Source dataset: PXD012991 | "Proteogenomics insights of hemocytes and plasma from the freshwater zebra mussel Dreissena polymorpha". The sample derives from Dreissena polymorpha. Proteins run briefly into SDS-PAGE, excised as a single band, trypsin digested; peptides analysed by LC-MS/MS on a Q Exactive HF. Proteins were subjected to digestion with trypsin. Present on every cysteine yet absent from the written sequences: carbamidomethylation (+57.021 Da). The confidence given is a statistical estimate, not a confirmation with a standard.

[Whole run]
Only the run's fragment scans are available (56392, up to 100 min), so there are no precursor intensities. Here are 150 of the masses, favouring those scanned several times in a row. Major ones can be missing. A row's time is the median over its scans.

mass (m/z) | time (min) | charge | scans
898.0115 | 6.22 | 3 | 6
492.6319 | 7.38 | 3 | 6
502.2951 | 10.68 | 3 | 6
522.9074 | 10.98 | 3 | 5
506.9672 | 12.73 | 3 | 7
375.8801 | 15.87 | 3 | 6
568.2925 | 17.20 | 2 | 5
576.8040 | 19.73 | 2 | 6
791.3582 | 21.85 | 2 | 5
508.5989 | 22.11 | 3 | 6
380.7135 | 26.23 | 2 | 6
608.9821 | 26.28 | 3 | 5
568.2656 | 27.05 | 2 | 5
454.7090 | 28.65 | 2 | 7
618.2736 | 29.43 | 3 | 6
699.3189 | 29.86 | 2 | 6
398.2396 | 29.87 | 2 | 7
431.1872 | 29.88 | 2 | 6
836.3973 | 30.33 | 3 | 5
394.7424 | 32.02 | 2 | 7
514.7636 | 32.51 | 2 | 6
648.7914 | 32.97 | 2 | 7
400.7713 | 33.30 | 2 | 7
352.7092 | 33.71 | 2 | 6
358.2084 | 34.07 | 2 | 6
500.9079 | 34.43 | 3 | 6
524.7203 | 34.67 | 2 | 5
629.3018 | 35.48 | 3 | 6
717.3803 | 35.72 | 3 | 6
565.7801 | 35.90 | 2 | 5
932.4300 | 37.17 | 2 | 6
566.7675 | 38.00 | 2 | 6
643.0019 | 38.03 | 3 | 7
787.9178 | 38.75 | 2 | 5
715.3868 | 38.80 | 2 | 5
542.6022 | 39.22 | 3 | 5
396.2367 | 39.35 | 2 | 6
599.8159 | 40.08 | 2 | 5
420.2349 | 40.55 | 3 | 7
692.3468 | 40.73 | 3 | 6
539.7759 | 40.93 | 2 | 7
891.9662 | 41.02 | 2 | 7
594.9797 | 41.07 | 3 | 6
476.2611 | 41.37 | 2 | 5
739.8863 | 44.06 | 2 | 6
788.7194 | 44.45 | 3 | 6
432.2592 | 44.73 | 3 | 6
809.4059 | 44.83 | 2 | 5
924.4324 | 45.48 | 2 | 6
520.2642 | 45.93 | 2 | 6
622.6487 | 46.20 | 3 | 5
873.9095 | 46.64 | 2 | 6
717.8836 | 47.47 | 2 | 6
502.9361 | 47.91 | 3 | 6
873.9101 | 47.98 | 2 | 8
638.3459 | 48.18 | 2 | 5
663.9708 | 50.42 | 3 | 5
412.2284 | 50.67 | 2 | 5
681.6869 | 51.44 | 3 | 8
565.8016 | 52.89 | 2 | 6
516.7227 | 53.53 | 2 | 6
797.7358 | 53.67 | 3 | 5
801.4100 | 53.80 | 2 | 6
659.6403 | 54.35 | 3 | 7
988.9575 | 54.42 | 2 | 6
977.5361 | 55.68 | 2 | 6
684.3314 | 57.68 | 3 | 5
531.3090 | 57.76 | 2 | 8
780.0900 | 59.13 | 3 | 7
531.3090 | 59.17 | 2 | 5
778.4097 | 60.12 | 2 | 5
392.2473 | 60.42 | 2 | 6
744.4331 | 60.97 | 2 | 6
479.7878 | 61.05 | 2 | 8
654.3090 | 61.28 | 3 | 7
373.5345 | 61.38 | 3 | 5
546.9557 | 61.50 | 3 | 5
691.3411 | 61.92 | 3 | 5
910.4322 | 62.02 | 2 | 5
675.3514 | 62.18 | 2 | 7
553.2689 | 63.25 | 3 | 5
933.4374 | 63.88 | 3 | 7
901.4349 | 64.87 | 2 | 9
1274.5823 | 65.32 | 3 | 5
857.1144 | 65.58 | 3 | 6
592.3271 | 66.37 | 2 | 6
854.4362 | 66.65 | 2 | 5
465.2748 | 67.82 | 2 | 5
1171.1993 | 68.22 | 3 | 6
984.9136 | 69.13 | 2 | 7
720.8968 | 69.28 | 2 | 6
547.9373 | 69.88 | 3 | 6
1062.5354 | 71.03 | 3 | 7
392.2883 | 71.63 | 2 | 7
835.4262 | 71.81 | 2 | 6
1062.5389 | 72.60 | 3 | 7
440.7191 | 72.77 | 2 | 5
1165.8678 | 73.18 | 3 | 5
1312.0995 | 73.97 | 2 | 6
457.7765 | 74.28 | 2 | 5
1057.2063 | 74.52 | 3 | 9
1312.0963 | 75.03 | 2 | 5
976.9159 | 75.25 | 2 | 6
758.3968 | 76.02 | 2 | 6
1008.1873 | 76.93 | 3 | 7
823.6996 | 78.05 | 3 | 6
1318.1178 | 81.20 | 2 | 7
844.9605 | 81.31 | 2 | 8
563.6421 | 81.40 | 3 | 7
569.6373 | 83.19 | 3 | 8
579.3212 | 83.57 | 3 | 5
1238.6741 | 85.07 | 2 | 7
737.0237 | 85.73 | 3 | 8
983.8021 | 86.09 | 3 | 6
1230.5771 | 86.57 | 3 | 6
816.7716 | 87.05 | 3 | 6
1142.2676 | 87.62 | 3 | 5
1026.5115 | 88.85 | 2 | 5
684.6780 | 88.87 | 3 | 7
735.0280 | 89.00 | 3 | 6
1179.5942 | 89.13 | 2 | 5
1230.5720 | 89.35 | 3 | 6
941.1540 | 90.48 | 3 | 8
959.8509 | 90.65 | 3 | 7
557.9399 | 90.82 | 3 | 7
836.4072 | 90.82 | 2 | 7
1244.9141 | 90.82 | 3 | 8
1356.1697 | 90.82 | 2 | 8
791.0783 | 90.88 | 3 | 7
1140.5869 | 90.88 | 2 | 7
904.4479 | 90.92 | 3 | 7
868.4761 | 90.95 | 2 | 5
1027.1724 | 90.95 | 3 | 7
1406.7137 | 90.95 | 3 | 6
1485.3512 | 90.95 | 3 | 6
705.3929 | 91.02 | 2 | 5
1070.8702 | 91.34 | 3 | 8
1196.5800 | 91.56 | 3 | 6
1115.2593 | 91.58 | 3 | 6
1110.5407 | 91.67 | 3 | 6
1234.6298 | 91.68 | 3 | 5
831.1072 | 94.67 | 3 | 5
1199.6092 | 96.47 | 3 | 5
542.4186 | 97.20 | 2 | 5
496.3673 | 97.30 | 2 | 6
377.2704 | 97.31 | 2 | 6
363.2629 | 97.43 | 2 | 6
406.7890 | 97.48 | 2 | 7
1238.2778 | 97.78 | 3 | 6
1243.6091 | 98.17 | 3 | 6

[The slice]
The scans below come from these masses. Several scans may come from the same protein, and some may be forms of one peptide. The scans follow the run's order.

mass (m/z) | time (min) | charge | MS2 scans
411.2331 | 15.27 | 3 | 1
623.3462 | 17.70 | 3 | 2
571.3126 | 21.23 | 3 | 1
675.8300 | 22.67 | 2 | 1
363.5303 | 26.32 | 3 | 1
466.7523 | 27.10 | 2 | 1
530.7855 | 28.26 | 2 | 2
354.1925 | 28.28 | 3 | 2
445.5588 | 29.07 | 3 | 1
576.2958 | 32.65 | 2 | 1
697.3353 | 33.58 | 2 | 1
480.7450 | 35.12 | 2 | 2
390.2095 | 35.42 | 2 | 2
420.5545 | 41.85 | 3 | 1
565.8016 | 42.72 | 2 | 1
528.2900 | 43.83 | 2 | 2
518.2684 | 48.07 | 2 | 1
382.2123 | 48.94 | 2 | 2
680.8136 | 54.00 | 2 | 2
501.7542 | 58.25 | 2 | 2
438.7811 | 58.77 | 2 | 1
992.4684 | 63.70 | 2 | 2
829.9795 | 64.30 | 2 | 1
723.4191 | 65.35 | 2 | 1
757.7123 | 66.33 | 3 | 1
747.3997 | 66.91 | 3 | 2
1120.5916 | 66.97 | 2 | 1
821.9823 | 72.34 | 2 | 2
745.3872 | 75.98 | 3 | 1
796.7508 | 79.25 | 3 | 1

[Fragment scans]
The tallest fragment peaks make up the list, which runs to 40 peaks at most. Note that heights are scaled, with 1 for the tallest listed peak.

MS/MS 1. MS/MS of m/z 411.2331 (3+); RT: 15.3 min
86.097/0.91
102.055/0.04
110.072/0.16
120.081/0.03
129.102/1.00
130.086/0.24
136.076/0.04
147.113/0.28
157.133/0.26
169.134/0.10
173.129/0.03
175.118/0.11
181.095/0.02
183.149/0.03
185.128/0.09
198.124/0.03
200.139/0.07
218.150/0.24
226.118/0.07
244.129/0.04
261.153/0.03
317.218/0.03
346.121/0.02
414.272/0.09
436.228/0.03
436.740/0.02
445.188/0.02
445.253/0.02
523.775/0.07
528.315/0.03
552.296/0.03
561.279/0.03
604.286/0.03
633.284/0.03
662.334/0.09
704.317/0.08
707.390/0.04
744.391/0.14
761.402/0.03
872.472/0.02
Annotation: 102.055 immonium E, 129.102 y1-18, 130.086 y1-17, 147.113 y1, 200.139 y2-18, 218.150 y2, 317.218 y3, 346.121 internal TDE, 436.740 y8-17(2+), 445.253 y8(2+), 552.296 y10(2+), 662.334 y6, 761.402 y7, 872.472 y8-17
Proposed peptide: KVDKVTDEVAK - 0.98
Protein: non-specific serine/threonine protein kinase (DPMN_004239, A0A9D4MPZ4)

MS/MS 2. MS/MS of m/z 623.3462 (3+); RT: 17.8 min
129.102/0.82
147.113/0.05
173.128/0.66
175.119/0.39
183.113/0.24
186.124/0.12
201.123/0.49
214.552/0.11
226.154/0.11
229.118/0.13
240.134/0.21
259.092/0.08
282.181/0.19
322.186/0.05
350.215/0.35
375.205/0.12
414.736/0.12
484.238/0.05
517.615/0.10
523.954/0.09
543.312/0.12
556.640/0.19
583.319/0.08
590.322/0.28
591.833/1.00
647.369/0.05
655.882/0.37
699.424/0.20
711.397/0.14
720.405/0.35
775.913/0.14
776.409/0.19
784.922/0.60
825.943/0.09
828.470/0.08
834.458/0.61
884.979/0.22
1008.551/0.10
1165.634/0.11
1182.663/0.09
Annotation: 173.128 a2, 175.119 y1, 183.113 b2-18, 201.123 b2, 226.154 internal KP, 229.118 internal VE, 259.092 internal EE, 282.181 b3-18, 350.215 y6(2+), 414.736 y7(2+), 484.238 internal EEKP, 543.312 y9(2+), 556.640 y14(3+), 583.319 y10-17(2+), 590.322 y15(3+), 591.833 y10(2+), 647.369 y11-17(2+), 655.882 y11(2+), 699.424 y6, 711.397 y12-18(2+), 720.405 y12(2+), 775.913 y13-18(2+), 776.409 y13-17(2+), 784.922 y13(2+), 825.943 y14-17(2+), 828.470 y7, 834.458 y14(2+), 884.979 y15(2+), 1165.634 y10-17, 1182.663 y10
Proposed peptide: VTVEEKPKEEPVATRR - 0.99
Protein: non-specific serine/threonine protein kinase (DPMN_004239, A0A9D4MPZ4)

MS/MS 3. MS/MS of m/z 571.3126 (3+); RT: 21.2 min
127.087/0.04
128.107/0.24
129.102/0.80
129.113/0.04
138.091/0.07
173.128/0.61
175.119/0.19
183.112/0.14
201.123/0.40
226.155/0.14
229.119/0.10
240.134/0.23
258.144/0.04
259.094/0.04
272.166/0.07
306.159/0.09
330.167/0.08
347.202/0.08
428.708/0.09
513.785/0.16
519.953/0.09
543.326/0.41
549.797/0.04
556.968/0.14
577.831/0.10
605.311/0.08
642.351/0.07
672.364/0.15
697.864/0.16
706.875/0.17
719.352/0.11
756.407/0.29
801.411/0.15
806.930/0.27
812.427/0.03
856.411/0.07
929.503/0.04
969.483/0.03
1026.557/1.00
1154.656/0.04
Relative to scan 2, this peptide measures about 156.10 Da lighter. Recurring here: that scan's b2 and y1. Moved by the same mass, divided by the ion's charge: that scan's y6 to 543.326 (y5 here), y6(2+) to 272.166 (y5(2+) here), y7 to 672.364 (y6 here), y10 to 1026.557 (y9 here), y10(2+) to 513.785 (y9(2+) here).
Annotation: 129.113 immonium R, 173.128 a2, 175.119 y1, 183.112 b2-18, 201.123 b2, 226.155 internal KP, 229.119 internal VE, 240.134 internal EK-18, 258.144 internal EK, 259.094 internal EE, 272.166 y5(2+), 330.167 internal TVE, 347.202 y3, 513.785 y9(2+), 543.326 y5, 577.831 y10(2+), 642.351 y11(2+), 672.364 y6, 697.864 y12-18(2+), 706.875 y12(2+), 756.407 y13(2+), 801.411 y7, 806.930 y14(2+), 929.503 y8, 1026.557 y9, 1154.656 y10
Proposed peptide: VTVEEKPKEEPVATR - 0.99
Protein: non-specific serine/threonine protein kinase (DPMN_004239, A0A9D4MPZ4)

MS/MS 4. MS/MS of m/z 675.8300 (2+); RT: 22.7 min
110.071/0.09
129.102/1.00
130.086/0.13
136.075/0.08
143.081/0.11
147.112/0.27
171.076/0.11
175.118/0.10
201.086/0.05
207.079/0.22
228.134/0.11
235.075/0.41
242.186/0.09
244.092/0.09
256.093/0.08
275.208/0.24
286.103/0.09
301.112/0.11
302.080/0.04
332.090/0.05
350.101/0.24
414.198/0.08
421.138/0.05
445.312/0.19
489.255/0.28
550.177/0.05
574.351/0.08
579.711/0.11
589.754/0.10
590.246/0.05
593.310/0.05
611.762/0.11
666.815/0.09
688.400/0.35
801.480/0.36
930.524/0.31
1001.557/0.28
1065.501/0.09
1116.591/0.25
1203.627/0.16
Annotation: 129.102 y1-18, 130.086 y1-17, 147.112 y1, 171.076 b2-64, 201.086 internal AE, 207.079 a2, 228.134 internal IN, 235.075 b2, 242.186 internal LK, 244.092 internal NE, 275.208 y2, 286.103 b3-64, 301.112 internal NEG, 332.090 b3-18, 350.101 b3, 414.198 internal INEG, 421.138 b4, 445.312 y4, 550.177 b5, 574.351 y5, 593.310 y11-18(2+), 688.400 y6, 801.480 y7, 930.524 y8, 1001.557 y9, 1116.591 y10, 1203.627 y11
Proposed peptide: M(+15.99)SDAEINEGLKK - 0.99
Protein: non-specific serine/threonine protein kinase (DPMN_004239, A0A9D4MPZ4)

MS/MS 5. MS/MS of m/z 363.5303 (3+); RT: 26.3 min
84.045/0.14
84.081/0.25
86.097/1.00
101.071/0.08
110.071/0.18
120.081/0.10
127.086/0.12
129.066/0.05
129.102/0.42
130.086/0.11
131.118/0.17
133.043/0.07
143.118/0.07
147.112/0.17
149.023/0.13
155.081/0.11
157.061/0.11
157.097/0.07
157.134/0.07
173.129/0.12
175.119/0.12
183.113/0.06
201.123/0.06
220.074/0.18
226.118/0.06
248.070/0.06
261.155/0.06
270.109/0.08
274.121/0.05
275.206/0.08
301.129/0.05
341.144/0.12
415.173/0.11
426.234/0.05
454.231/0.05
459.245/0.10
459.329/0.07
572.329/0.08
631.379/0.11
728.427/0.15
Annotation: 84.081 immonium K-17, 86.097 immonium L/I, 129.102 y1-18, 130.086 y1-17, 133.043 immonium C(cam), 147.112 y1, 270.109 internal PGD, 274.121 b2, 275.206 y2, 341.144 internal PGDA, 454.231 internal PGDAL, 459.329 y4, 631.379 y6, 728.427 y7
Proposed peptide: LCSPGDALKK - 0.99
Protein: non-specific serine/threonine protein kinase (DPMN_004239, A0A9D4MPZ4)

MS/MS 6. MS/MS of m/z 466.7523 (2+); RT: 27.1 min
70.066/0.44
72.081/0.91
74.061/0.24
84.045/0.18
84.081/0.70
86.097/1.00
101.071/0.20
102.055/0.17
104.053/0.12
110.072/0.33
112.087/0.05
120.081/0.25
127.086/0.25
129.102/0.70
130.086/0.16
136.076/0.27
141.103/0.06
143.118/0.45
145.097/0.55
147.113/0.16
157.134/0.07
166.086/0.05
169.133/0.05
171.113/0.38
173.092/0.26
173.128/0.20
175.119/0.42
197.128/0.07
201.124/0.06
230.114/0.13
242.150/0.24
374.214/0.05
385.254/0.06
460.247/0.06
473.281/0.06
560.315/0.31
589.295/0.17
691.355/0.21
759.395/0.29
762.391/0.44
Annotation: 72.081 immonium V, 84.045 immonium Q-17, 101.071 immonium Q, 104.053 immonium M, 112.087 immonium R-17, 143.118 a2, 171.113 b2, 175.119 y1, 242.150 b3, 374.214 y3, 473.281 y4, 560.315 y5, 691.355 y6, 762.391 y7
Proposed peptide: VAAMSVAQR - 0.99
Protein: RNA helicase (DPMN_098308, A0A9D4LDF8)

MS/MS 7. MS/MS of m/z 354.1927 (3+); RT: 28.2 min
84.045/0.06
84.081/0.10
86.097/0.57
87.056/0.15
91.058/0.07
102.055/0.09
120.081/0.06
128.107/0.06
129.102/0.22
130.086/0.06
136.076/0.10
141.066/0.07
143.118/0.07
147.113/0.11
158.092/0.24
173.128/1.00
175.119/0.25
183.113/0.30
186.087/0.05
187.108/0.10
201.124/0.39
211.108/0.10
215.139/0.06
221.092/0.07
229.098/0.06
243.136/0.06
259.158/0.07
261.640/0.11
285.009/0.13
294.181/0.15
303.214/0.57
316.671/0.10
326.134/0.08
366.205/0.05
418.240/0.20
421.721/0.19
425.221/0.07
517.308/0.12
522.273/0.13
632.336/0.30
Annotation: 84.045 immonium E-18, 84.081 immonium K-17, 86.097 immonium L/I, 102.055 immonium E, 158.092 y1-17, 173.128 a2, 175.119 y1, 183.113 b2-18, 201.124 b2, 215.139 internal LE-28, 243.136 internal LE, 259.158 y4(2+), 303.214 y2, 316.671 y5(2+), 366.205 y6(2+), 418.240 y3, 421.721 y7-18(2+), 517.308 y4, 632.336 y5
Proposed peptide: SLEVDVDKR - 0.99
Protein: non-specific serine/threonine protein kinase (DPMN_004239, A0A9D4MPZ4)

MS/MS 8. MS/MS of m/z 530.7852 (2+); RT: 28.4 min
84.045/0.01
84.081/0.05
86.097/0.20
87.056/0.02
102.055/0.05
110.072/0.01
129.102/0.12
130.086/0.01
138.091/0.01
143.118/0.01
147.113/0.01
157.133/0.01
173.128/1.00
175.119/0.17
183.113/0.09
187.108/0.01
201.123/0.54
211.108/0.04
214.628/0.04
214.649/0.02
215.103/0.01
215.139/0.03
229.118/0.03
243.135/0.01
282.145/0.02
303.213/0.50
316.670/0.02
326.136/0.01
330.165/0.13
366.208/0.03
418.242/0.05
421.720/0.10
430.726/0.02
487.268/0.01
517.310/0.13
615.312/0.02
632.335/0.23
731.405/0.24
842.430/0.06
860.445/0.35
Same neutral mass as scan 7, at another charge and at about the same time. Shared peaks include scan 7's b2, y1, y2, y3, y4, y5, y5(2+) and y6(2+).
Annotation: 84.045 immonium E-18, 84.081 immonium K-17, 86.097 immonium L/I, 102.055 immonium E, 173.128 a2, 175.119 y1, 183.113 b2-18, 187.108 internal VD-28, 201.123 b2, 211.108 internal EV-18, 215.103 internal VD, 215.139 internal LE-28, 229.118 internal EV, 243.135 internal LE, 303.213 y2, 316.670 y5(2+), 330.165 b3, 366.208 y6(2+), 418.242 y3, 421.720 y7-18(2+), 430.726 y7(2+), 487.268 y8(2+), 517.310 y4, 615.312 y5-17, 632.335 y5, 731.405 y6, 842.430 y7-18, 860.445 y7
Proposed peptide: SLEVDVDKR - 0.99
Protein: non-specific serine/threonine protein kinase (DPMN_004239, A0A9D4MPZ4)

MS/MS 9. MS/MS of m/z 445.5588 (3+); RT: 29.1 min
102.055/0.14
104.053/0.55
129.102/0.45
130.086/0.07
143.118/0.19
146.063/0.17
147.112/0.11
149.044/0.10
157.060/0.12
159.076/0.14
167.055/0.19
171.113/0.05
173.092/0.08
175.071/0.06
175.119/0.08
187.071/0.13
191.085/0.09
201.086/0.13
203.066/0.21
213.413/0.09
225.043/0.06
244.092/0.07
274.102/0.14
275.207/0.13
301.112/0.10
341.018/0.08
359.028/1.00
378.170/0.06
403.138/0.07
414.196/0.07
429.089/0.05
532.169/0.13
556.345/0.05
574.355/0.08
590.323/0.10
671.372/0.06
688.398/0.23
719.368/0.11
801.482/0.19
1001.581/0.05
Against scan 4, the neutral mass is about 15.99 Da lighter. Recurring here: scan 4's y1, y2, y5, y6 and y7.
Annotation: 102.055 immonium E, 104.053 immonium M, 129.102 y1-18, 130.086 y1-17, 147.112 y1, 191.085 a2, 274.102 internal SDA, 275.207 y2, 301.112 internal NEG, 414.196 internal INEG, 556.345 y5-18, 574.355 y5, 671.372 y6-17, 688.398 y6, 801.482 y7
Proposed peptide: MSDAEINEGLKK - 0.99
Protein: non-specific serine/threonine protein kinase (DPMN_004239, A0A9D4MPZ4)

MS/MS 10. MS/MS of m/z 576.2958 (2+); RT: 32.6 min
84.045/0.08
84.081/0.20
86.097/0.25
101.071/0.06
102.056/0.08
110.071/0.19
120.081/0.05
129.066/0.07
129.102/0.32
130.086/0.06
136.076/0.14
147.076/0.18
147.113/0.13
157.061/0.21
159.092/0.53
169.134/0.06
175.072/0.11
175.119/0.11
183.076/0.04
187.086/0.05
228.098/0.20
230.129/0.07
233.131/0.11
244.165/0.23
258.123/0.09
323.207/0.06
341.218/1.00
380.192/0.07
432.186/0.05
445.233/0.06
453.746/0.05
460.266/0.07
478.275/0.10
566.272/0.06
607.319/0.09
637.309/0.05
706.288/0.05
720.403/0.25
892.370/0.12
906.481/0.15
Annotation: 84.045 immonium E-18, 84.081 immonium K-17, 86.097 immonium L/I, 102.056 immonium E, 110.071 immonium H, 129.102 y1-18, 130.086 y1-17, 147.076 a2, 147.113 y1, 157.061 b2-18, 159.092 immonium W, 175.072 b2, 228.098 b3-18, 230.129 internal AW-28, 244.165 y2, 258.123 internal AW, 323.207 y3-18, 341.218 y3, 380.192 internal LEH, 432.186 b4, 445.233 y7-17(2+), 453.746 y7(2+), 460.266 y4-18, 478.275 y4, 566.272 internal WLEH, 607.319 y5, 720.403 y6, 906.481 y7
Proposed peptide: SSAWLEHPPK - 0.99
Protein: Uncharacterized protein (DPMN_165469, A0A9D4EVD6)

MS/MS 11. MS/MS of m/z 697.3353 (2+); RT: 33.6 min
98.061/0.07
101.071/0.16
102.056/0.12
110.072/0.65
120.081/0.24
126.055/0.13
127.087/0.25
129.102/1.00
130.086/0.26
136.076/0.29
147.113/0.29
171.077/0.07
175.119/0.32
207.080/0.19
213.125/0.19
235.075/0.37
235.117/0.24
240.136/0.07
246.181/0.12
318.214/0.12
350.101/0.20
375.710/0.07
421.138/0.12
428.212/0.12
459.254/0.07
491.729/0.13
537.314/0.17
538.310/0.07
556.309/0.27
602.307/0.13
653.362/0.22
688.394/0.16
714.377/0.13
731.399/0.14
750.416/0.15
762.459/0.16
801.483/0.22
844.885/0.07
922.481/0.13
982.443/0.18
Relative to scan 4, the neutral mass is about 43.01 Da heavier. The peaks in common include that scan's b2, b3, b4 and y1. Shifted by that mass: that scan's y2 to 318.214, y6 to 731.399.
Annotation: 102.056 immonium E, 129.102 y1-18, 130.086 y1-17, 147.113 y1, 171.077 b2-64, 207.080 a2, 235.075 b2, 318.214 y2, 350.101 b3, 421.138 b4, 428.212 internal AEIN, 714.377 y6-17, 731.399 y6
Proposed peptide: M(+15.99)SDAEINEGLK(+43.01)K - 0.90
Protein: non-specific serine/threonine protein kinase (DPMN_004239, A0A9D4MPZ4)

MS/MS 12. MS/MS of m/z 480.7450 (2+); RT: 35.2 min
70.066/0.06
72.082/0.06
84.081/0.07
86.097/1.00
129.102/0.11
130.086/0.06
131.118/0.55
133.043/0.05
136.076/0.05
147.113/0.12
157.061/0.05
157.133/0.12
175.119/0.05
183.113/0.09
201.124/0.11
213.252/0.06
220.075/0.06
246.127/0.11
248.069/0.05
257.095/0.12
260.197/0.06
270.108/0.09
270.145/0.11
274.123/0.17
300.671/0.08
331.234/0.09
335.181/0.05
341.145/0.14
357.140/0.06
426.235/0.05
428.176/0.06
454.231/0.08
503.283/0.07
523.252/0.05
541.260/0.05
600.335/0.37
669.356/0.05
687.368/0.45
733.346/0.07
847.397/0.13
Compared with scan 5, this peptide measures about 128.09 Da lighter. Recurring here: that scan's b2 and y1. Shifted by that mass: that scan's y4 to 331.234 (y3 here), y6 to 503.283 (y5 here), y7 to 600.335 (y6 here).
Annotation: 70.066 immonium P, 84.081 immonium K-17, 86.097 immonium L/I, 129.102 y1-18, 130.086 y1-17, 133.043 immonium C(cam), 147.113 y1, 220.075 internal CS-28, 246.127 a2, 248.069 internal CS, 260.197 y2, 270.108 internal PGD, 274.123 b2, 300.671 y6(2+), 331.234 y3, 335.181 y7-18(2+), 341.145 internal PGDA, 357.140 internal SPGD, 454.231 internal PGDAL, 503.283 y5, 600.335 y6, 669.356 y7-18, 687.368 y7, 847.397 y8
Proposed peptide: LCSPGDALK - 0.99
Protein: non-specific serine/threonine protein kinase (DPMN_004239, A0A9D4MPZ4)

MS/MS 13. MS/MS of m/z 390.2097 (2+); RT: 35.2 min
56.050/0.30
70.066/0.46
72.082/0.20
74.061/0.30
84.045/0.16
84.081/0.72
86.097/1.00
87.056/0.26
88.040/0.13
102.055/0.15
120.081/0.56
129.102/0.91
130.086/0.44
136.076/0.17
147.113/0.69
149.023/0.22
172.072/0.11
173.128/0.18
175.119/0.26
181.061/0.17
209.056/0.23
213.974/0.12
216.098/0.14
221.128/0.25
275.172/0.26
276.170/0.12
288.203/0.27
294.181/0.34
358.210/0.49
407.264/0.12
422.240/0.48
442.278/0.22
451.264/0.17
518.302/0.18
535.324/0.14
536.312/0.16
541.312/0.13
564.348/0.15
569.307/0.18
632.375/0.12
Annotation: 70.066 immonium P, 84.081 immonium K-17, 86.097 immonium L/I, 120.081 immonium F, 129.102 y1-18, 130.086 y1-17, 147.113 y1, 275.172 y3, 294.181 b3-64, 358.210 precursor-64(2+), 422.240 y4, 518.302 y5-17, 535.324 y5, 569.307 b6-64, 632.375 y6
Proposed peptide: M(+15.99)PLFGAK - 0.99
Protein: non-specific serine/threonine protein kinase (DPMN_004239, A0A9D4MPZ4)

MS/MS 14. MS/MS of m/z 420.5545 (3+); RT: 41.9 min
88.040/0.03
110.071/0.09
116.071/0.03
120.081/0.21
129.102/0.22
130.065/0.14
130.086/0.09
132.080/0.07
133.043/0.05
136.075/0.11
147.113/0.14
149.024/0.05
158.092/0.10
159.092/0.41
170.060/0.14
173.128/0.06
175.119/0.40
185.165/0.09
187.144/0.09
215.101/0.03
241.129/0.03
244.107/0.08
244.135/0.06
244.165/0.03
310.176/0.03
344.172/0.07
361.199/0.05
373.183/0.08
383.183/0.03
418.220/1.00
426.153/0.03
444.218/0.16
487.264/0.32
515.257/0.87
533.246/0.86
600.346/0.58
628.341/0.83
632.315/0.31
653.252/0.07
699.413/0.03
Annotation: 88.040 immonium D, 158.092 y1-17, 159.092 immonium W, 175.119 y1, 215.101 internal VD, 241.129 b2-17, 244.107 internal GW, 344.172 y2-17, 361.199 y2, 373.183 b3, 418.220 y3, 444.218 b4, 487.264 a5, 515.257 b5, 533.246 y4, 600.346 a6, 628.341 b6, 632.315 y5
Proposed peptide: TRDAALVDGWR - 0.99
Protein: Uncharacterized protein (DPMN_165469, A0A9D4EVD6)

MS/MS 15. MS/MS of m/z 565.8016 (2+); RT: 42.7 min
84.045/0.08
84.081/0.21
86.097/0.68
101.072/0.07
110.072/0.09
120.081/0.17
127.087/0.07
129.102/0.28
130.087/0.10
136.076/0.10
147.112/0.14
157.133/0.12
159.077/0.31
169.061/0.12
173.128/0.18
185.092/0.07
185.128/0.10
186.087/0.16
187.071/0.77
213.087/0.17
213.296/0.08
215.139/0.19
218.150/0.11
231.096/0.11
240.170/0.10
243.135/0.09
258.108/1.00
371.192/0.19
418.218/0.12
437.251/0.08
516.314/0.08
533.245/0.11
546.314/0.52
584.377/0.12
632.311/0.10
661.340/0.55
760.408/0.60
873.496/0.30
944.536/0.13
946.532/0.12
Annotation: 84.081 immonium K-17, 86.097 immonium L/I, 129.102 y1-18, 130.087 y1-17, 147.112 y1, 157.133 internal AL-28, 159.077 a2, 169.061 b2-18, 185.128 internal AL, 187.071 b2, 258.108 b3, 371.192 b4, 437.251 y7(2+), 546.314 y4, 661.340 y5, 760.408 y6, 873.496 y7, 944.536 y8
Proposed peptide: DAALVDGWRK - 0.99
Protein: Uncharacterized protein (DPMN_165469, A0A9D4EVD6)

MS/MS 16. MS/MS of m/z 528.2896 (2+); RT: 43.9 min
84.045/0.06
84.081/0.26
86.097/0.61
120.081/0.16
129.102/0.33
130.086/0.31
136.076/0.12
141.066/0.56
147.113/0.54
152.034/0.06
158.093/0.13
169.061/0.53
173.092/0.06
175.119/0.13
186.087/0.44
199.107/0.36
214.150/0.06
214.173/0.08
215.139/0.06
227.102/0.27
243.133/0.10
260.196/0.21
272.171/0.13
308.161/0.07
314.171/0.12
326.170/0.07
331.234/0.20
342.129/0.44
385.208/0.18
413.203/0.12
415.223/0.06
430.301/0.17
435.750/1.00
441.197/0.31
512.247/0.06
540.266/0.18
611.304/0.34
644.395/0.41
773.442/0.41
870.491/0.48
Annotation: 84.045 immonium E-18, 84.081 immonium K-17, 86.097 immonium L/I, 129.102 y1-18, 130.086 y1-17, 147.113 y1, 158.093 a2, 169.061 b2-17, 186.087 b2, 199.107 internal PE-28, 227.102 internal PE, 260.196 y2, 314.171 internal DVV, 331.234 y3, 342.129 internal PED, 385.208 internal DVVA, 430.301 y4, 435.750 y8(2+), 441.197 internal PEDV, 540.266 internal PEDVV, 611.304 internal PEDVVA, 644.395 y6, 773.442 y7, 870.491 y8
Proposed peptide: ANPEDVVAIK - 0.99
Protein: non-specific serine/threonine protein kinase (DPMN_004239, A0A9D4MPZ4)

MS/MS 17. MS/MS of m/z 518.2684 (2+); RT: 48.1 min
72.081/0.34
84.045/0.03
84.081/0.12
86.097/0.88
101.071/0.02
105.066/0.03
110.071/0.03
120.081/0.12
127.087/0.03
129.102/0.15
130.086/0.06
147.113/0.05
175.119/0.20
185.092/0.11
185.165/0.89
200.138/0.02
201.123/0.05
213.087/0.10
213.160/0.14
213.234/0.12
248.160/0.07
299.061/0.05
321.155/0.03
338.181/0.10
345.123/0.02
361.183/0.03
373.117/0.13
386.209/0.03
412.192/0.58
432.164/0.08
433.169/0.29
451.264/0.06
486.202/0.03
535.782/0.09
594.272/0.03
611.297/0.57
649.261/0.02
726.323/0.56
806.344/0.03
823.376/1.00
Annotation: 72.081 immonium V, 86.097 immonium L/I, 175.119 y1, 185.092 internal PD-28, 185.165 a2, 213.087 internal PD, 213.160 b2, 321.155 y2-17, 338.181 y2, 373.117 internal PDC, 412.192 y6(2+), 451.264 y3, 486.202 internal IPDC, 594.272 y4-17, 611.297 y4, 649.261 internal PDCLY, 726.323 y5, 806.344 y6-17, 823.376 y6
Proposed peptide: VIPDCLYR - 0.99
Protein: Uncharacterized protein (DPMN_165469, A0A9D4EVD6)

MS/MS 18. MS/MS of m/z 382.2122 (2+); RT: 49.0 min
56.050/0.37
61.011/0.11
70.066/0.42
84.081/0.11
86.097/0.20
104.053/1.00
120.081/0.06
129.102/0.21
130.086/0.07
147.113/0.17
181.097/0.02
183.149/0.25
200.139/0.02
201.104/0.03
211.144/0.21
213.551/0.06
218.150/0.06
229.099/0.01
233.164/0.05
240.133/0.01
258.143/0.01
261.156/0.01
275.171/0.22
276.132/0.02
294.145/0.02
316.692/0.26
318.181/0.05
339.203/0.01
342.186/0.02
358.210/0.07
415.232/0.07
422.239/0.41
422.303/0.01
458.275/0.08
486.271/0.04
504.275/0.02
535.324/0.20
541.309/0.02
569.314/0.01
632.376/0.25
Relative to scan 13, the neutral mass is about 16.00 Da lighter. The peaks in common include scan 13's y1, y3, y4, y5 and y6.
Annotation: 70.066 immonium P, 84.081 immonium K-17, 86.097 immonium L/I, 104.053 immonium M, 120.081 immonium F, 129.102 y1-18, 130.086 y1-17, 147.113 y1, 183.149 internal PL-28, 200.139 y2-18, 201.104 a2, 211.144 internal PL, 218.150 y2, 229.099 b2, 258.143 y3-17, 275.171 y3, 276.132 internal FGA, 316.692 y6(2+), 318.181 internal LFG, 342.186 b3, 358.210 internal PLF, 415.232 internal PLFG, 422.239 y4, 486.271 internal PLFGA, 535.324 y5, 632.376 y6
Proposed peptide: MPLFGAK - 0.99
Protein: non-specific serine/threonine protein kinase (DPMN_004239, A0A9D4MPZ4)

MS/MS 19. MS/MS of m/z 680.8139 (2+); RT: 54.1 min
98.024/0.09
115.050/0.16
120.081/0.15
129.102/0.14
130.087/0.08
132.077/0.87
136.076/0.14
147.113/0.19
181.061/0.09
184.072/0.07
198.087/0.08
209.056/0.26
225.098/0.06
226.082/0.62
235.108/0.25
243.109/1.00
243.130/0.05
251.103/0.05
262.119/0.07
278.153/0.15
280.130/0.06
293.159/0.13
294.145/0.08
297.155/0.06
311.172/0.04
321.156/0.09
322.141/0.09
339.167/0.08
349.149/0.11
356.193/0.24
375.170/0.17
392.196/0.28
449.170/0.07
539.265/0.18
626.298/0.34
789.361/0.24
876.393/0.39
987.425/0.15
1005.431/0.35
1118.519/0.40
Annotation: 120.081 immonium F, 129.102 y1-18, 130.087 y1-17, 136.076 immonium Y, 147.113 y1, 225.098 b2-18, 226.082 b2-17, 235.108 internal SF, 243.109 b2, 251.103 internal SY, 262.119 internal FN, 278.153 y2, 339.167 b3-17, 349.149 internal SFN, 356.193 b3, 375.170 y3-17, 392.196 y3, 539.265 y4, 626.298 y5, 789.361 y6, 876.393 y7, 987.425 y8-18, 1005.431 y8, 1118.519 y9
Proposed peptide: NQLESYSFNMK - 0.99
Protein: Heat shock protein 70 (DPMN_194807, A0A9D4BG43)

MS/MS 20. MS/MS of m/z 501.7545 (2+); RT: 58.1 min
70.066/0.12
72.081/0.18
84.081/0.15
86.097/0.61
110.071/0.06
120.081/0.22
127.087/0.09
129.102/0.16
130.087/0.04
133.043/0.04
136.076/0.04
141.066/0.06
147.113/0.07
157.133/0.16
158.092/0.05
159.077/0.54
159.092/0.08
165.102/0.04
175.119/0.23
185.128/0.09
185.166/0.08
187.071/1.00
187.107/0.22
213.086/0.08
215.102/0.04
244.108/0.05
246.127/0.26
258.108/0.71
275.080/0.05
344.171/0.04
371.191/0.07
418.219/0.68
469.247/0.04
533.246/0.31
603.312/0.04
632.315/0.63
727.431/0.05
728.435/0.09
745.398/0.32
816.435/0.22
Relative to scan 15, the neutral mass is about 128.09 Da lighter. The peaks in common include scan 15's b2, b3 and b4. Shifted by that mass: that scan's y4 to 418.219 (y3 here), y5 to 533.246 (y4 here), y6 to 632.315 (y5 here), y7 to 745.398 (y6 here), y8 to 816.435 (y7 here).
Annotation: 72.081 immonium V, 86.097 immonium L/I, 157.133 internal AL-28, 158.092 y1-17, 159.077 a2, 159.092 immonium W, 175.119 y1, 185.128 internal AL, 187.071 b2, 187.107 internal VD-28, 215.102 internal VD, 244.108 internal GW, 258.108 b3, 344.171 y2-17, 371.191 b4, 418.219 y3, 533.246 y4, 632.315 y5, 745.398 y6, 816.435 y7
Proposed peptide: DAALVDGWR - 0.99
Protein: Uncharacterized protein (DPMN_165469, A0A9D4EVD6)

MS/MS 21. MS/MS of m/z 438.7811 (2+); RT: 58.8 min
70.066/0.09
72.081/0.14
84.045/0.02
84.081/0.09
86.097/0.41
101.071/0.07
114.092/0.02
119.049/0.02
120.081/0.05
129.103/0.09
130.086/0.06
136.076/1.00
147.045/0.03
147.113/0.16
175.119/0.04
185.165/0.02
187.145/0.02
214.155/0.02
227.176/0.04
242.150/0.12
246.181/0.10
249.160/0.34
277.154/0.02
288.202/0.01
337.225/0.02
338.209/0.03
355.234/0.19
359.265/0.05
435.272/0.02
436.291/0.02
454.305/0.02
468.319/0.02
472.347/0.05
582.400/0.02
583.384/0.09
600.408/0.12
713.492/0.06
Annotation: 72.081 immonium V, 84.045 immonium Q-17, 84.081 immonium K-17, 86.097 immonium L/I, 101.071 immonium Q, 129.103 y1-18, 130.086 y1-17, 136.076 immonium Y, 147.113 y1, 214.155 internal LQ-28, 227.176 internal LL, 242.150 internal LQ, 246.181 y2, 249.160 a2, 277.154 b2, 355.234 internal LQL, 359.265 y3, 454.305 internal QLLV, 468.319 internal LQLL, 472.347 y4, 583.384 y5-17, 600.408 y5, 713.492 y6
Proposed peptide: YLQLLVK - 0.99
Protein: RNA helicase (DPMN_098308, A0A9D4LDF8)

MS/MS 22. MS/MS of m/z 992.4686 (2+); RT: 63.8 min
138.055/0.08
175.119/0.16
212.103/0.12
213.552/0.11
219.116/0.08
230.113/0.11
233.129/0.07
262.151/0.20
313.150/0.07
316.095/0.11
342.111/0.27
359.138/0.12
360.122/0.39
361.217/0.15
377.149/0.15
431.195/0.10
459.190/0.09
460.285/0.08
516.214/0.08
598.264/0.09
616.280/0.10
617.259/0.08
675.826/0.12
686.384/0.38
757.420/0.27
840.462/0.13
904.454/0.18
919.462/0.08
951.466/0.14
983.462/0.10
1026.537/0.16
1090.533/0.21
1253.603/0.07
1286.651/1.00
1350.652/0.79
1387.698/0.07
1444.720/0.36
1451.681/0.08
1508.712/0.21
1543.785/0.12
Annotation: 175.119 y1, 212.103 b2-18, 230.113 b2, 262.151 y2, 313.150 b3-64, 359.138 b3-18, 360.122 b3-17, 361.217 y3, 377.149 b3, 459.190 b4-17, 460.285 y4, 516.214 b5-17, 616.280 b6-18, 617.259 b6-17, 675.826 y11(2+), 686.384 y6, 757.420 y7, 840.462 y8-64, 904.454 y8, 983.462 precursor-18(2+), 1026.537 y9-64, 1090.533 y9, 1253.603 y10, 1286.651 y11-64, 1350.652 y11, 1387.698 y12-64, 1444.720 y13-64, 1451.681 y12, 1508.712 y13, 1543.785 y14-64
Proposed peptide: QTM(+15.99)VGTPYWM(+15.99)APEVVSR - 0.99
Protein: non-specific serine/threonine protein kinase (DPMN_004239, A0A9D4MPZ4)

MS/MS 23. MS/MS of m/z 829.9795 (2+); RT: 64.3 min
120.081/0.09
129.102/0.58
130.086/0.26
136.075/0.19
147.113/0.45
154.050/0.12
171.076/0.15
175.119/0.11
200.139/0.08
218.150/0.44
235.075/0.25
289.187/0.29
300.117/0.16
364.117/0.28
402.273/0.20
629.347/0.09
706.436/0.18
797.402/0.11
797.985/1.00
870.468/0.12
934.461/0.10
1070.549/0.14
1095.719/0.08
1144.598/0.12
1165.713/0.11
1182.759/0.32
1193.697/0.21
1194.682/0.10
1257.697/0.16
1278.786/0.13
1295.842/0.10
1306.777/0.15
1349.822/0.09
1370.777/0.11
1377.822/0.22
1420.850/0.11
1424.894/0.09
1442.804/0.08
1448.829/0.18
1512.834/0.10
Annotation: 129.102 y1-18, 130.086 y1-17, 147.113 y1, 171.076 b2-64, 200.139 y2-18, 218.150 y2, 235.075 b2, 289.187 y3, 300.117 b3-64, 364.117 b3, 402.273 y4, 629.347 b11(2+), 797.985 precursor-64(2+), 870.468 b8-64, 934.461 b8, 1095.719 y10, 1144.598 b10, 1165.713 y11-17, 1182.759 y11, 1257.697 b11, 1295.842 y12, 1306.777 b12-64, 1370.777 b12, 1424.894 y13, 1512.834 b14
Proposed peptide: SM(+15.99)ELSTLRPLILAAK - 0.99
Protein: non-specific serine/threonine protein kinase (DPMN_004239, A0A9D4MPZ4)

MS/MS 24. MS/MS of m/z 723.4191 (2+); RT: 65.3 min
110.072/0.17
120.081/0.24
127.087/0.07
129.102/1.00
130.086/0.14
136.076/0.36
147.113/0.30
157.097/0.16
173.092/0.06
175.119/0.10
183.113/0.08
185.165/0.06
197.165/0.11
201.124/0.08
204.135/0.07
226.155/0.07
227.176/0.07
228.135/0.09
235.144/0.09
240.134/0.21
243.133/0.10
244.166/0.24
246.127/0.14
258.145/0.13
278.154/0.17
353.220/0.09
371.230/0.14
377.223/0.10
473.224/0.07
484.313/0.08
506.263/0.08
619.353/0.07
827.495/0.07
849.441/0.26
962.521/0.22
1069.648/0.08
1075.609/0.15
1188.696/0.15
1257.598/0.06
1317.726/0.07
Annotation: 129.102 y1-18, 130.086 y1-17, 147.113 y1, 227.176 internal LL, 240.134 b2-18, 243.133 internal EL, 258.145 b2, 278.154 y2, 353.220 b3-18, 371.230 b3, 377.223 y3, 473.224 internal TEIE, 484.313 b4, 506.263 y4, 619.353 y5, 827.495 b7, 849.441 y7, 962.521 y8, 1075.609 y9, 1188.696 y10, 1317.726 y11
Proposed peptide: KELLITEIEVMK - 0.99
Protein: non-specific serine/threonine protein kinase (DPMN_004239, A0A9D4MPZ4)

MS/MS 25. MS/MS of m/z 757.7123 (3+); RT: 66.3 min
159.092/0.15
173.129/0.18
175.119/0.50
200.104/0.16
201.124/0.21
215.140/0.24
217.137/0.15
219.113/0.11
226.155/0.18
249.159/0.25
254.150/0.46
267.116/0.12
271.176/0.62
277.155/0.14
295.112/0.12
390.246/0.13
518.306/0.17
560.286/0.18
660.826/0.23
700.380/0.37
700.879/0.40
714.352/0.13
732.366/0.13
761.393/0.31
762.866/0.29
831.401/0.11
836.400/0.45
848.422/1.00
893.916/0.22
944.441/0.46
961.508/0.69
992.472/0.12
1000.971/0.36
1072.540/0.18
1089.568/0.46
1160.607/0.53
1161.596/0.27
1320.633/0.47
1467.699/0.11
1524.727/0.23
Annotation: 173.129 internal LS-28, 175.119 y1, 200.104 internal AQ, 201.124 internal LS, 215.140 internal LT, 254.150 b2-17, 271.176 b2, 390.246 y3, 518.306 y4, 660.826 y11(2+), 761.393 y6, 762.866 y13(2+), 831.401 y7-17, 836.400 y14(2+), 848.422 y7, 893.916 y15(2+), 944.441 y16(2+), 961.508 y8, 992.472 y17-17(2+), 1000.971 y17(2+), 1072.540 y9-17, 1089.568 y9, 1160.607 y10, 1320.633 y11, 1467.699 y12, 1524.727 y13
Proposed peptide: VK(+43.01)LTDFGFCAQLSNEQSKR - 0.90
Protein: non-specific serine/threonine protein kinase (DPMN_004239, A0A9D4MPZ4)

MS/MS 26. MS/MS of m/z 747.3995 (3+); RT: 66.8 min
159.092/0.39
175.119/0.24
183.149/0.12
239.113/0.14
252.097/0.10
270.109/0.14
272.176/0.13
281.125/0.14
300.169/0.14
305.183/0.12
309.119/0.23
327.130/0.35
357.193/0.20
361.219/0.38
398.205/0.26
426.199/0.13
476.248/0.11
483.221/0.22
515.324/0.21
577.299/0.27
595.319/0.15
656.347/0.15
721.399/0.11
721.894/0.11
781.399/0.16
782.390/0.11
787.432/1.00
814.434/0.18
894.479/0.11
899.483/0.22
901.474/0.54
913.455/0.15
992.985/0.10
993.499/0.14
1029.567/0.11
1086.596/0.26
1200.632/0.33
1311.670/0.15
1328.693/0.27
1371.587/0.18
Annotation: 159.092 immonium W, 175.119 y1, 270.109 b3-17, 272.176 internal LW-28, 300.169 internal LW, 327.130 b4-17, 357.193 internal GLW, 361.219 y3, 426.199 b5-17, 476.248 y4, 483.221 b6-17, 577.299 y5, 595.319 b7-18, 721.399 y13(2+), 781.399 b8-18, 782.390 b8-17, 787.432 y7, 814.434 y14(2+), 894.479 b9-18, 899.483 y16(2+), 901.474 y8, 1029.567 y9, 1086.596 y10, 1200.632 y11, 1311.670 y12-17, 1328.693 y12
Proposed peptide: QGTGVGLWIQNGKNPLTDSVR - 0.99
Protein: Uncharacterized protein (DPMN_165469, A0A9D4EVD6)

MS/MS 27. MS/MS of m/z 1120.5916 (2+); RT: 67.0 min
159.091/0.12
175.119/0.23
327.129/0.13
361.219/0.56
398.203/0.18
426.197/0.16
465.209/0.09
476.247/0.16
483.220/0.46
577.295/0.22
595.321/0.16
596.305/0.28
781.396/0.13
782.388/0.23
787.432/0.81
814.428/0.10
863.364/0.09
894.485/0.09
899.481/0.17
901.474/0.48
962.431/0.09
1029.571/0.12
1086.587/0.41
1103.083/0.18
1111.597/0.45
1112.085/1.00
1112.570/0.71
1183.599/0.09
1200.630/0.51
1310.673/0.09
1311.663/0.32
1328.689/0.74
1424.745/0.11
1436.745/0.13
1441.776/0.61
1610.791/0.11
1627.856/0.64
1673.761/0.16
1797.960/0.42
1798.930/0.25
The same neutral mass as scan 26, at another charge and at about the same time. The peaks in common include that scan's y7, y8, y9, y10, y11, y12, y14(2+) and y16(2+).
Annotation: 159.091 immonium W, 175.119 y1, 327.129 b4-17, 361.219 y3, 426.197 b5-17, 476.247 y4, 483.220 b6-17, 577.295 y5, 595.321 b7-18, 596.305 b7-17, 781.396 b8-18, 782.388 b8-17, 787.432 y7, 814.428 y14(2+), 894.485 b9-18, 899.481 y16(2+), 901.474 y8, 1029.571 y9, 1086.587 y10, 1111.597 precursor-18(2+), 1112.085 precursor-17(2+), 1183.599 y11-17, 1200.630 y11, 1310.673 y12-18, 1311.663 y12-17, 1328.689 y12, 1424.745 y13-17, 1441.776 y13, 1627.856 y14, 1797.960 y16
Proposed peptide: QGTGVGLWIQNGKNPLTDSVR - 0.99
Protein: Uncharacterized protein (DPMN_165469, A0A9D4EVD6)

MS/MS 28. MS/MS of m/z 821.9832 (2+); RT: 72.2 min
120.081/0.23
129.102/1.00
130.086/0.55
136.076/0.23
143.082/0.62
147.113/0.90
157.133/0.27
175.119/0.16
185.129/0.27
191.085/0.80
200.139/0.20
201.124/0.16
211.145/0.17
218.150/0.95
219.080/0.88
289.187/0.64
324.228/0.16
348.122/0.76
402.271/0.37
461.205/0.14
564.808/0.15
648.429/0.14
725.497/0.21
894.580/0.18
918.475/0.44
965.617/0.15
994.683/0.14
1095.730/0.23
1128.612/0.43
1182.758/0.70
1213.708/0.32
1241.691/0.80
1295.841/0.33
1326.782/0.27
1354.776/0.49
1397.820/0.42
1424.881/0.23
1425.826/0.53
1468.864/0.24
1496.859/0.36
Against scan 23, this peptide measures about 15.99 Da lighter. Recurring here: that scan's y1, y2, y3, y4, y10, y11, y12 and y13. Moved by the same mass: scan 23's b2 to 219.080, b3 to 348.122, b8 to 918.475, b10 to 1128.612, b11 to 1241.691.
Annotation: 129.102 y1-18, 130.086 y1-17, 143.082 internal AA, 147.113 y1, 157.133 internal LA-28, 185.129 internal LA, 191.085 a2, 200.139 y2-18, 201.124 y2-17, 211.145 internal PL, 218.150 y2, 219.080 b2, 289.187 y3, 324.228 internal PLI, 348.122 b3, 402.271 y4, 461.205 b4, 564.808 b10(2+), 648.429 y12(2+), 725.497 y7, 918.475 b8, 994.683 y9, 1095.730 y10, 1128.612 b10, 1182.758 y11, 1241.691 b11, 1295.841 y12, 1326.782 a12, 1354.776 b12, 1397.820 a13, 1424.881 y13, 1425.826 b13, 1468.864 a14, 1496.859 b14
Proposed peptide: SMELSTLRPLILAAK - 0.99
Protein: non-specific serine/threonine protein kinase (DPMN_004239, A0A9D4MPZ4)

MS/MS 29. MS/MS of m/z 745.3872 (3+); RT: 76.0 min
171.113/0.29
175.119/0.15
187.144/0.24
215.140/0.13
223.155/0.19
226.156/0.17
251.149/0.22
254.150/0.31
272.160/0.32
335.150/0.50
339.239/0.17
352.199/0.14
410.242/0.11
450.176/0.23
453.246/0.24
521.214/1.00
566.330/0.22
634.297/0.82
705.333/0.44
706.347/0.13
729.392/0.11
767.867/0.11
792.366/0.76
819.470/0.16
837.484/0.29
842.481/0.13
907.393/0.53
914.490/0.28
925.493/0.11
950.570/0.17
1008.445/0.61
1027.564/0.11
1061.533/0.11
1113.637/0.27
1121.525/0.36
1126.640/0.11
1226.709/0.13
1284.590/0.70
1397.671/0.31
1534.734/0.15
Annotation: 171.113 b2, 187.144 internal TL-28, 215.140 internal TL, 223.155 internal LH-28, 251.149 internal LH, 254.150 b3-18, 272.160 b3, 335.150 y2, 352.199 internal TLH, 410.242 b8-18(2+), 450.176 y3, 453.246 internal TTLH, 521.214 y4, 634.297 y5, 705.333 y6, 767.867 y13(2+), 792.366 y7, 819.470 b8-18, 837.484 b8, 907.393 y8, 950.570 b9, 1008.445 y9, 1113.637 b10, 1121.525 y10, 1226.709 b11, 1284.590 y11, 1397.671 y12, 1534.734 y13
Proposed peptide: LGTLTTLHIYLTDSALADRC - 0.99
Protein: Uncharacterized protein (DPMN_165469, A0A9D4EVD6)

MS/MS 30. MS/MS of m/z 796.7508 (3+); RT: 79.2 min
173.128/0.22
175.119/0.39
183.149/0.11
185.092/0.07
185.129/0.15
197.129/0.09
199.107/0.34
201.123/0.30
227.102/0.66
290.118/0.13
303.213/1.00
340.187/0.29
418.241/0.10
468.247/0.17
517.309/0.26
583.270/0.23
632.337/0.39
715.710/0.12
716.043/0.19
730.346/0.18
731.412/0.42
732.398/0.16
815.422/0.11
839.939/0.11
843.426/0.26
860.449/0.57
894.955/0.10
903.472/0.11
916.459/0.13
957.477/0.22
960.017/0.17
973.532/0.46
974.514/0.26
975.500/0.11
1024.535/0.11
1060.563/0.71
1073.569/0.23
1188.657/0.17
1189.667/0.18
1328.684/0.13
Relative to scan 7, the neutral mass is about 1327.67 Da heavier. Recurring here: scan 7's y1, y2, y3, y4 and y5.
Annotation: 173.128 internal SL-28, 175.119 y1, 185.092 internal SP, 199.107 internal PE-28, 201.123 internal SL, 227.102 internal PE, 303.213 y2, 340.187 internal PEL, 418.241 y3, 468.247 internal PELQ, 517.309 y4, 583.270 internal PELQD, 632.337 y5, 715.710 y18(3+), 716.043 y18(3+) M+1, 731.412 y6, 843.426 y7-17, 860.449 y7, 894.955 y15-17(2+), 903.472 y15(2+), 960.017 y16(2+), 973.532 y8, 1024.535 y17(2+), 1060.563 y9, 1188.657 y10, 1189.667 y10 M+1, 1328.684 b11
Proposed peptide: (+43.01)-LSPELQDFLNKSLEVDVDKR - 0.50; something unlisted - 0.50
Protein: non-specific serine/threonine protein kinase (DPMN_004239, A0A9D4MPZ4), if the peptide is right

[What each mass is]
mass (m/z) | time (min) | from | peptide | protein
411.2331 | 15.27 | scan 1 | KVDKVTDEVAK | non-specific serine/threonine protein kinase (A0A9D4MPZ4)
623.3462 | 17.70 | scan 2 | VTVEEKPKEEPVATRR | non-specific serine/threonine protein kinase (A0A9D4MPZ4)
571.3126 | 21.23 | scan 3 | VTVEEKPKEEPVATR | non-specific serine/threonine protein kinase (A0A9D4MPZ4)
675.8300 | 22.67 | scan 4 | M(+15.99)SDAEINEGLKK | non-specific serine/threonine protein kinase (A0A9D4MPZ4)
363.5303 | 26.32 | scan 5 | LCSPGDALKK | non-specific serine/threonine protein kinase (A0A9D4MPZ4)
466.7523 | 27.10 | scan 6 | VAAMSVAQR | RNA helicase (A0A9D4LDF8)
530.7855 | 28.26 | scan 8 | SLEVDVDKR | non-specific serine/threonine protein kinase (A0A9D4MPZ4)
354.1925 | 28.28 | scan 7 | SLEVDVDKR | non-specific serine/threonine protein kinase (A0A9D4MPZ4)
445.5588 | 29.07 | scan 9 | MSDAEINEGLKK | non-specific serine/threonine protein kinase (A0A9D4MPZ4)
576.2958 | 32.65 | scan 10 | SSAWLEHPPK | Uncharacterized protein (A0A9D4EVD6)
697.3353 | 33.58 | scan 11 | M(+15.99)SDAEINEGLK(+43.01)K | non-specific serine/threonine protein kinase (A0A9D4MPZ4)
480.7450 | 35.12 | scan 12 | LCSPGDALK | non-specific serine/threonine protein kinase (A0A9D4MPZ4)
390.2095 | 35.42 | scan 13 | M(+15.99)PLFGAK | non-specific serine/threonine protein kinase (A0A9D4MPZ4)
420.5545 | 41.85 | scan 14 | TRDAALVDGWR | Uncharacterized protein (A0A9D4EVD6)
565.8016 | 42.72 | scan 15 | DAALVDGWRK | Uncharacterized protein (A0A9D4EVD6)
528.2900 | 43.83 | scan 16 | ANPEDVVAIK | non-specific serine/threonine protein kinase (A0A9D4MPZ4)
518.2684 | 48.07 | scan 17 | VIPDCLYR | Uncharacterized protein (A0A9D4EVD6)
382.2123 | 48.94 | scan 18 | MPLFGAK | non-specific serine/threonine protein kinase (A0A9D4MPZ4)
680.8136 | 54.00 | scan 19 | NQLESYSFNMK | Heat shock protein 70 (A0A9D4BG43)
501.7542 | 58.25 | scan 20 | DAALVDGWR | Uncharacterized protein (A0A9D4EVD6)
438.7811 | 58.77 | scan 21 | YLQLLVK | RNA helicase (A0A9D4LDF8)
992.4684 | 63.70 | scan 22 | QTM(+15.99)VGTPYWM(+15.99)APEVVSR | non-specific serine/threonine protein kinase (A0A9D4MPZ4)
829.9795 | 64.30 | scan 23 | SM(+15.99)ELSTLRPLILAAK | non-specific serine/threonine protein kinase (A0A9D4MPZ4)
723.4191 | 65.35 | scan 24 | KELLITEIEVMK | non-specific serine/threonine protein kinase (A0A9D4MPZ4)
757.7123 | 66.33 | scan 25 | VK(+43.01)LTDFGFCAQLSNEQSKR | non-specific serine/threonine protein kinase (A0A9D4MPZ4)
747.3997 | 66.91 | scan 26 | QGTGVGLWIQNGKNPLTDSVR | Uncharacterized protein (A0A9D4EVD6)
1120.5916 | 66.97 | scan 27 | QGTGVGLWIQNGKNPLTDSVR | Uncharacterized protein (A0A9D4EVD6)
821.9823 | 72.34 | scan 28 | SMELSTLRPLILAAK | non-specific serine/threonine protein kinase (A0A9D4MPZ4)
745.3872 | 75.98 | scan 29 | LGTLTTLHIYLTDSALADRC | Uncharacterized protein (A0A9D4EVD6)
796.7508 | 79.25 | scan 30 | (+43.01)-LSPELQDFLNKSLEVDVDKR (uncertain) | non-specific serine/threonine protein kinase (A0A9D4MPZ4), if the peptide is right

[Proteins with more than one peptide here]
- Scans 1, 2, 3, 4, 5, 7, 8, 9, 11, 12, 13, 16, 18, 22, 23, 24, 25 and 28: 13 peptides of non-specific serine/threonine protein kinase (DPMN_004239, A0A9D4MPZ4). These scans cover residues 7-13, 155-181, 188-209, 231-240, 250-261, 346-381, 444-452 and 467-481 of its 486 residues. Scan 30 may belong here too.
- Scans 6 and 21: 2 peptides of RNA helicase (DPMN_098308, A0A9D4LDF8). These scans cover residues 65-71 and 133-141 of its 539 residues.
- Scans 10, 14, 15, 17, 20, 26, 27 and 29: 7 peptides of Uncharacterized protein (DPMN_165469, A0A9D4EVD6). These scans cover residues 51-62, 162-182, 246-255 and 264-291 of its 291 residues.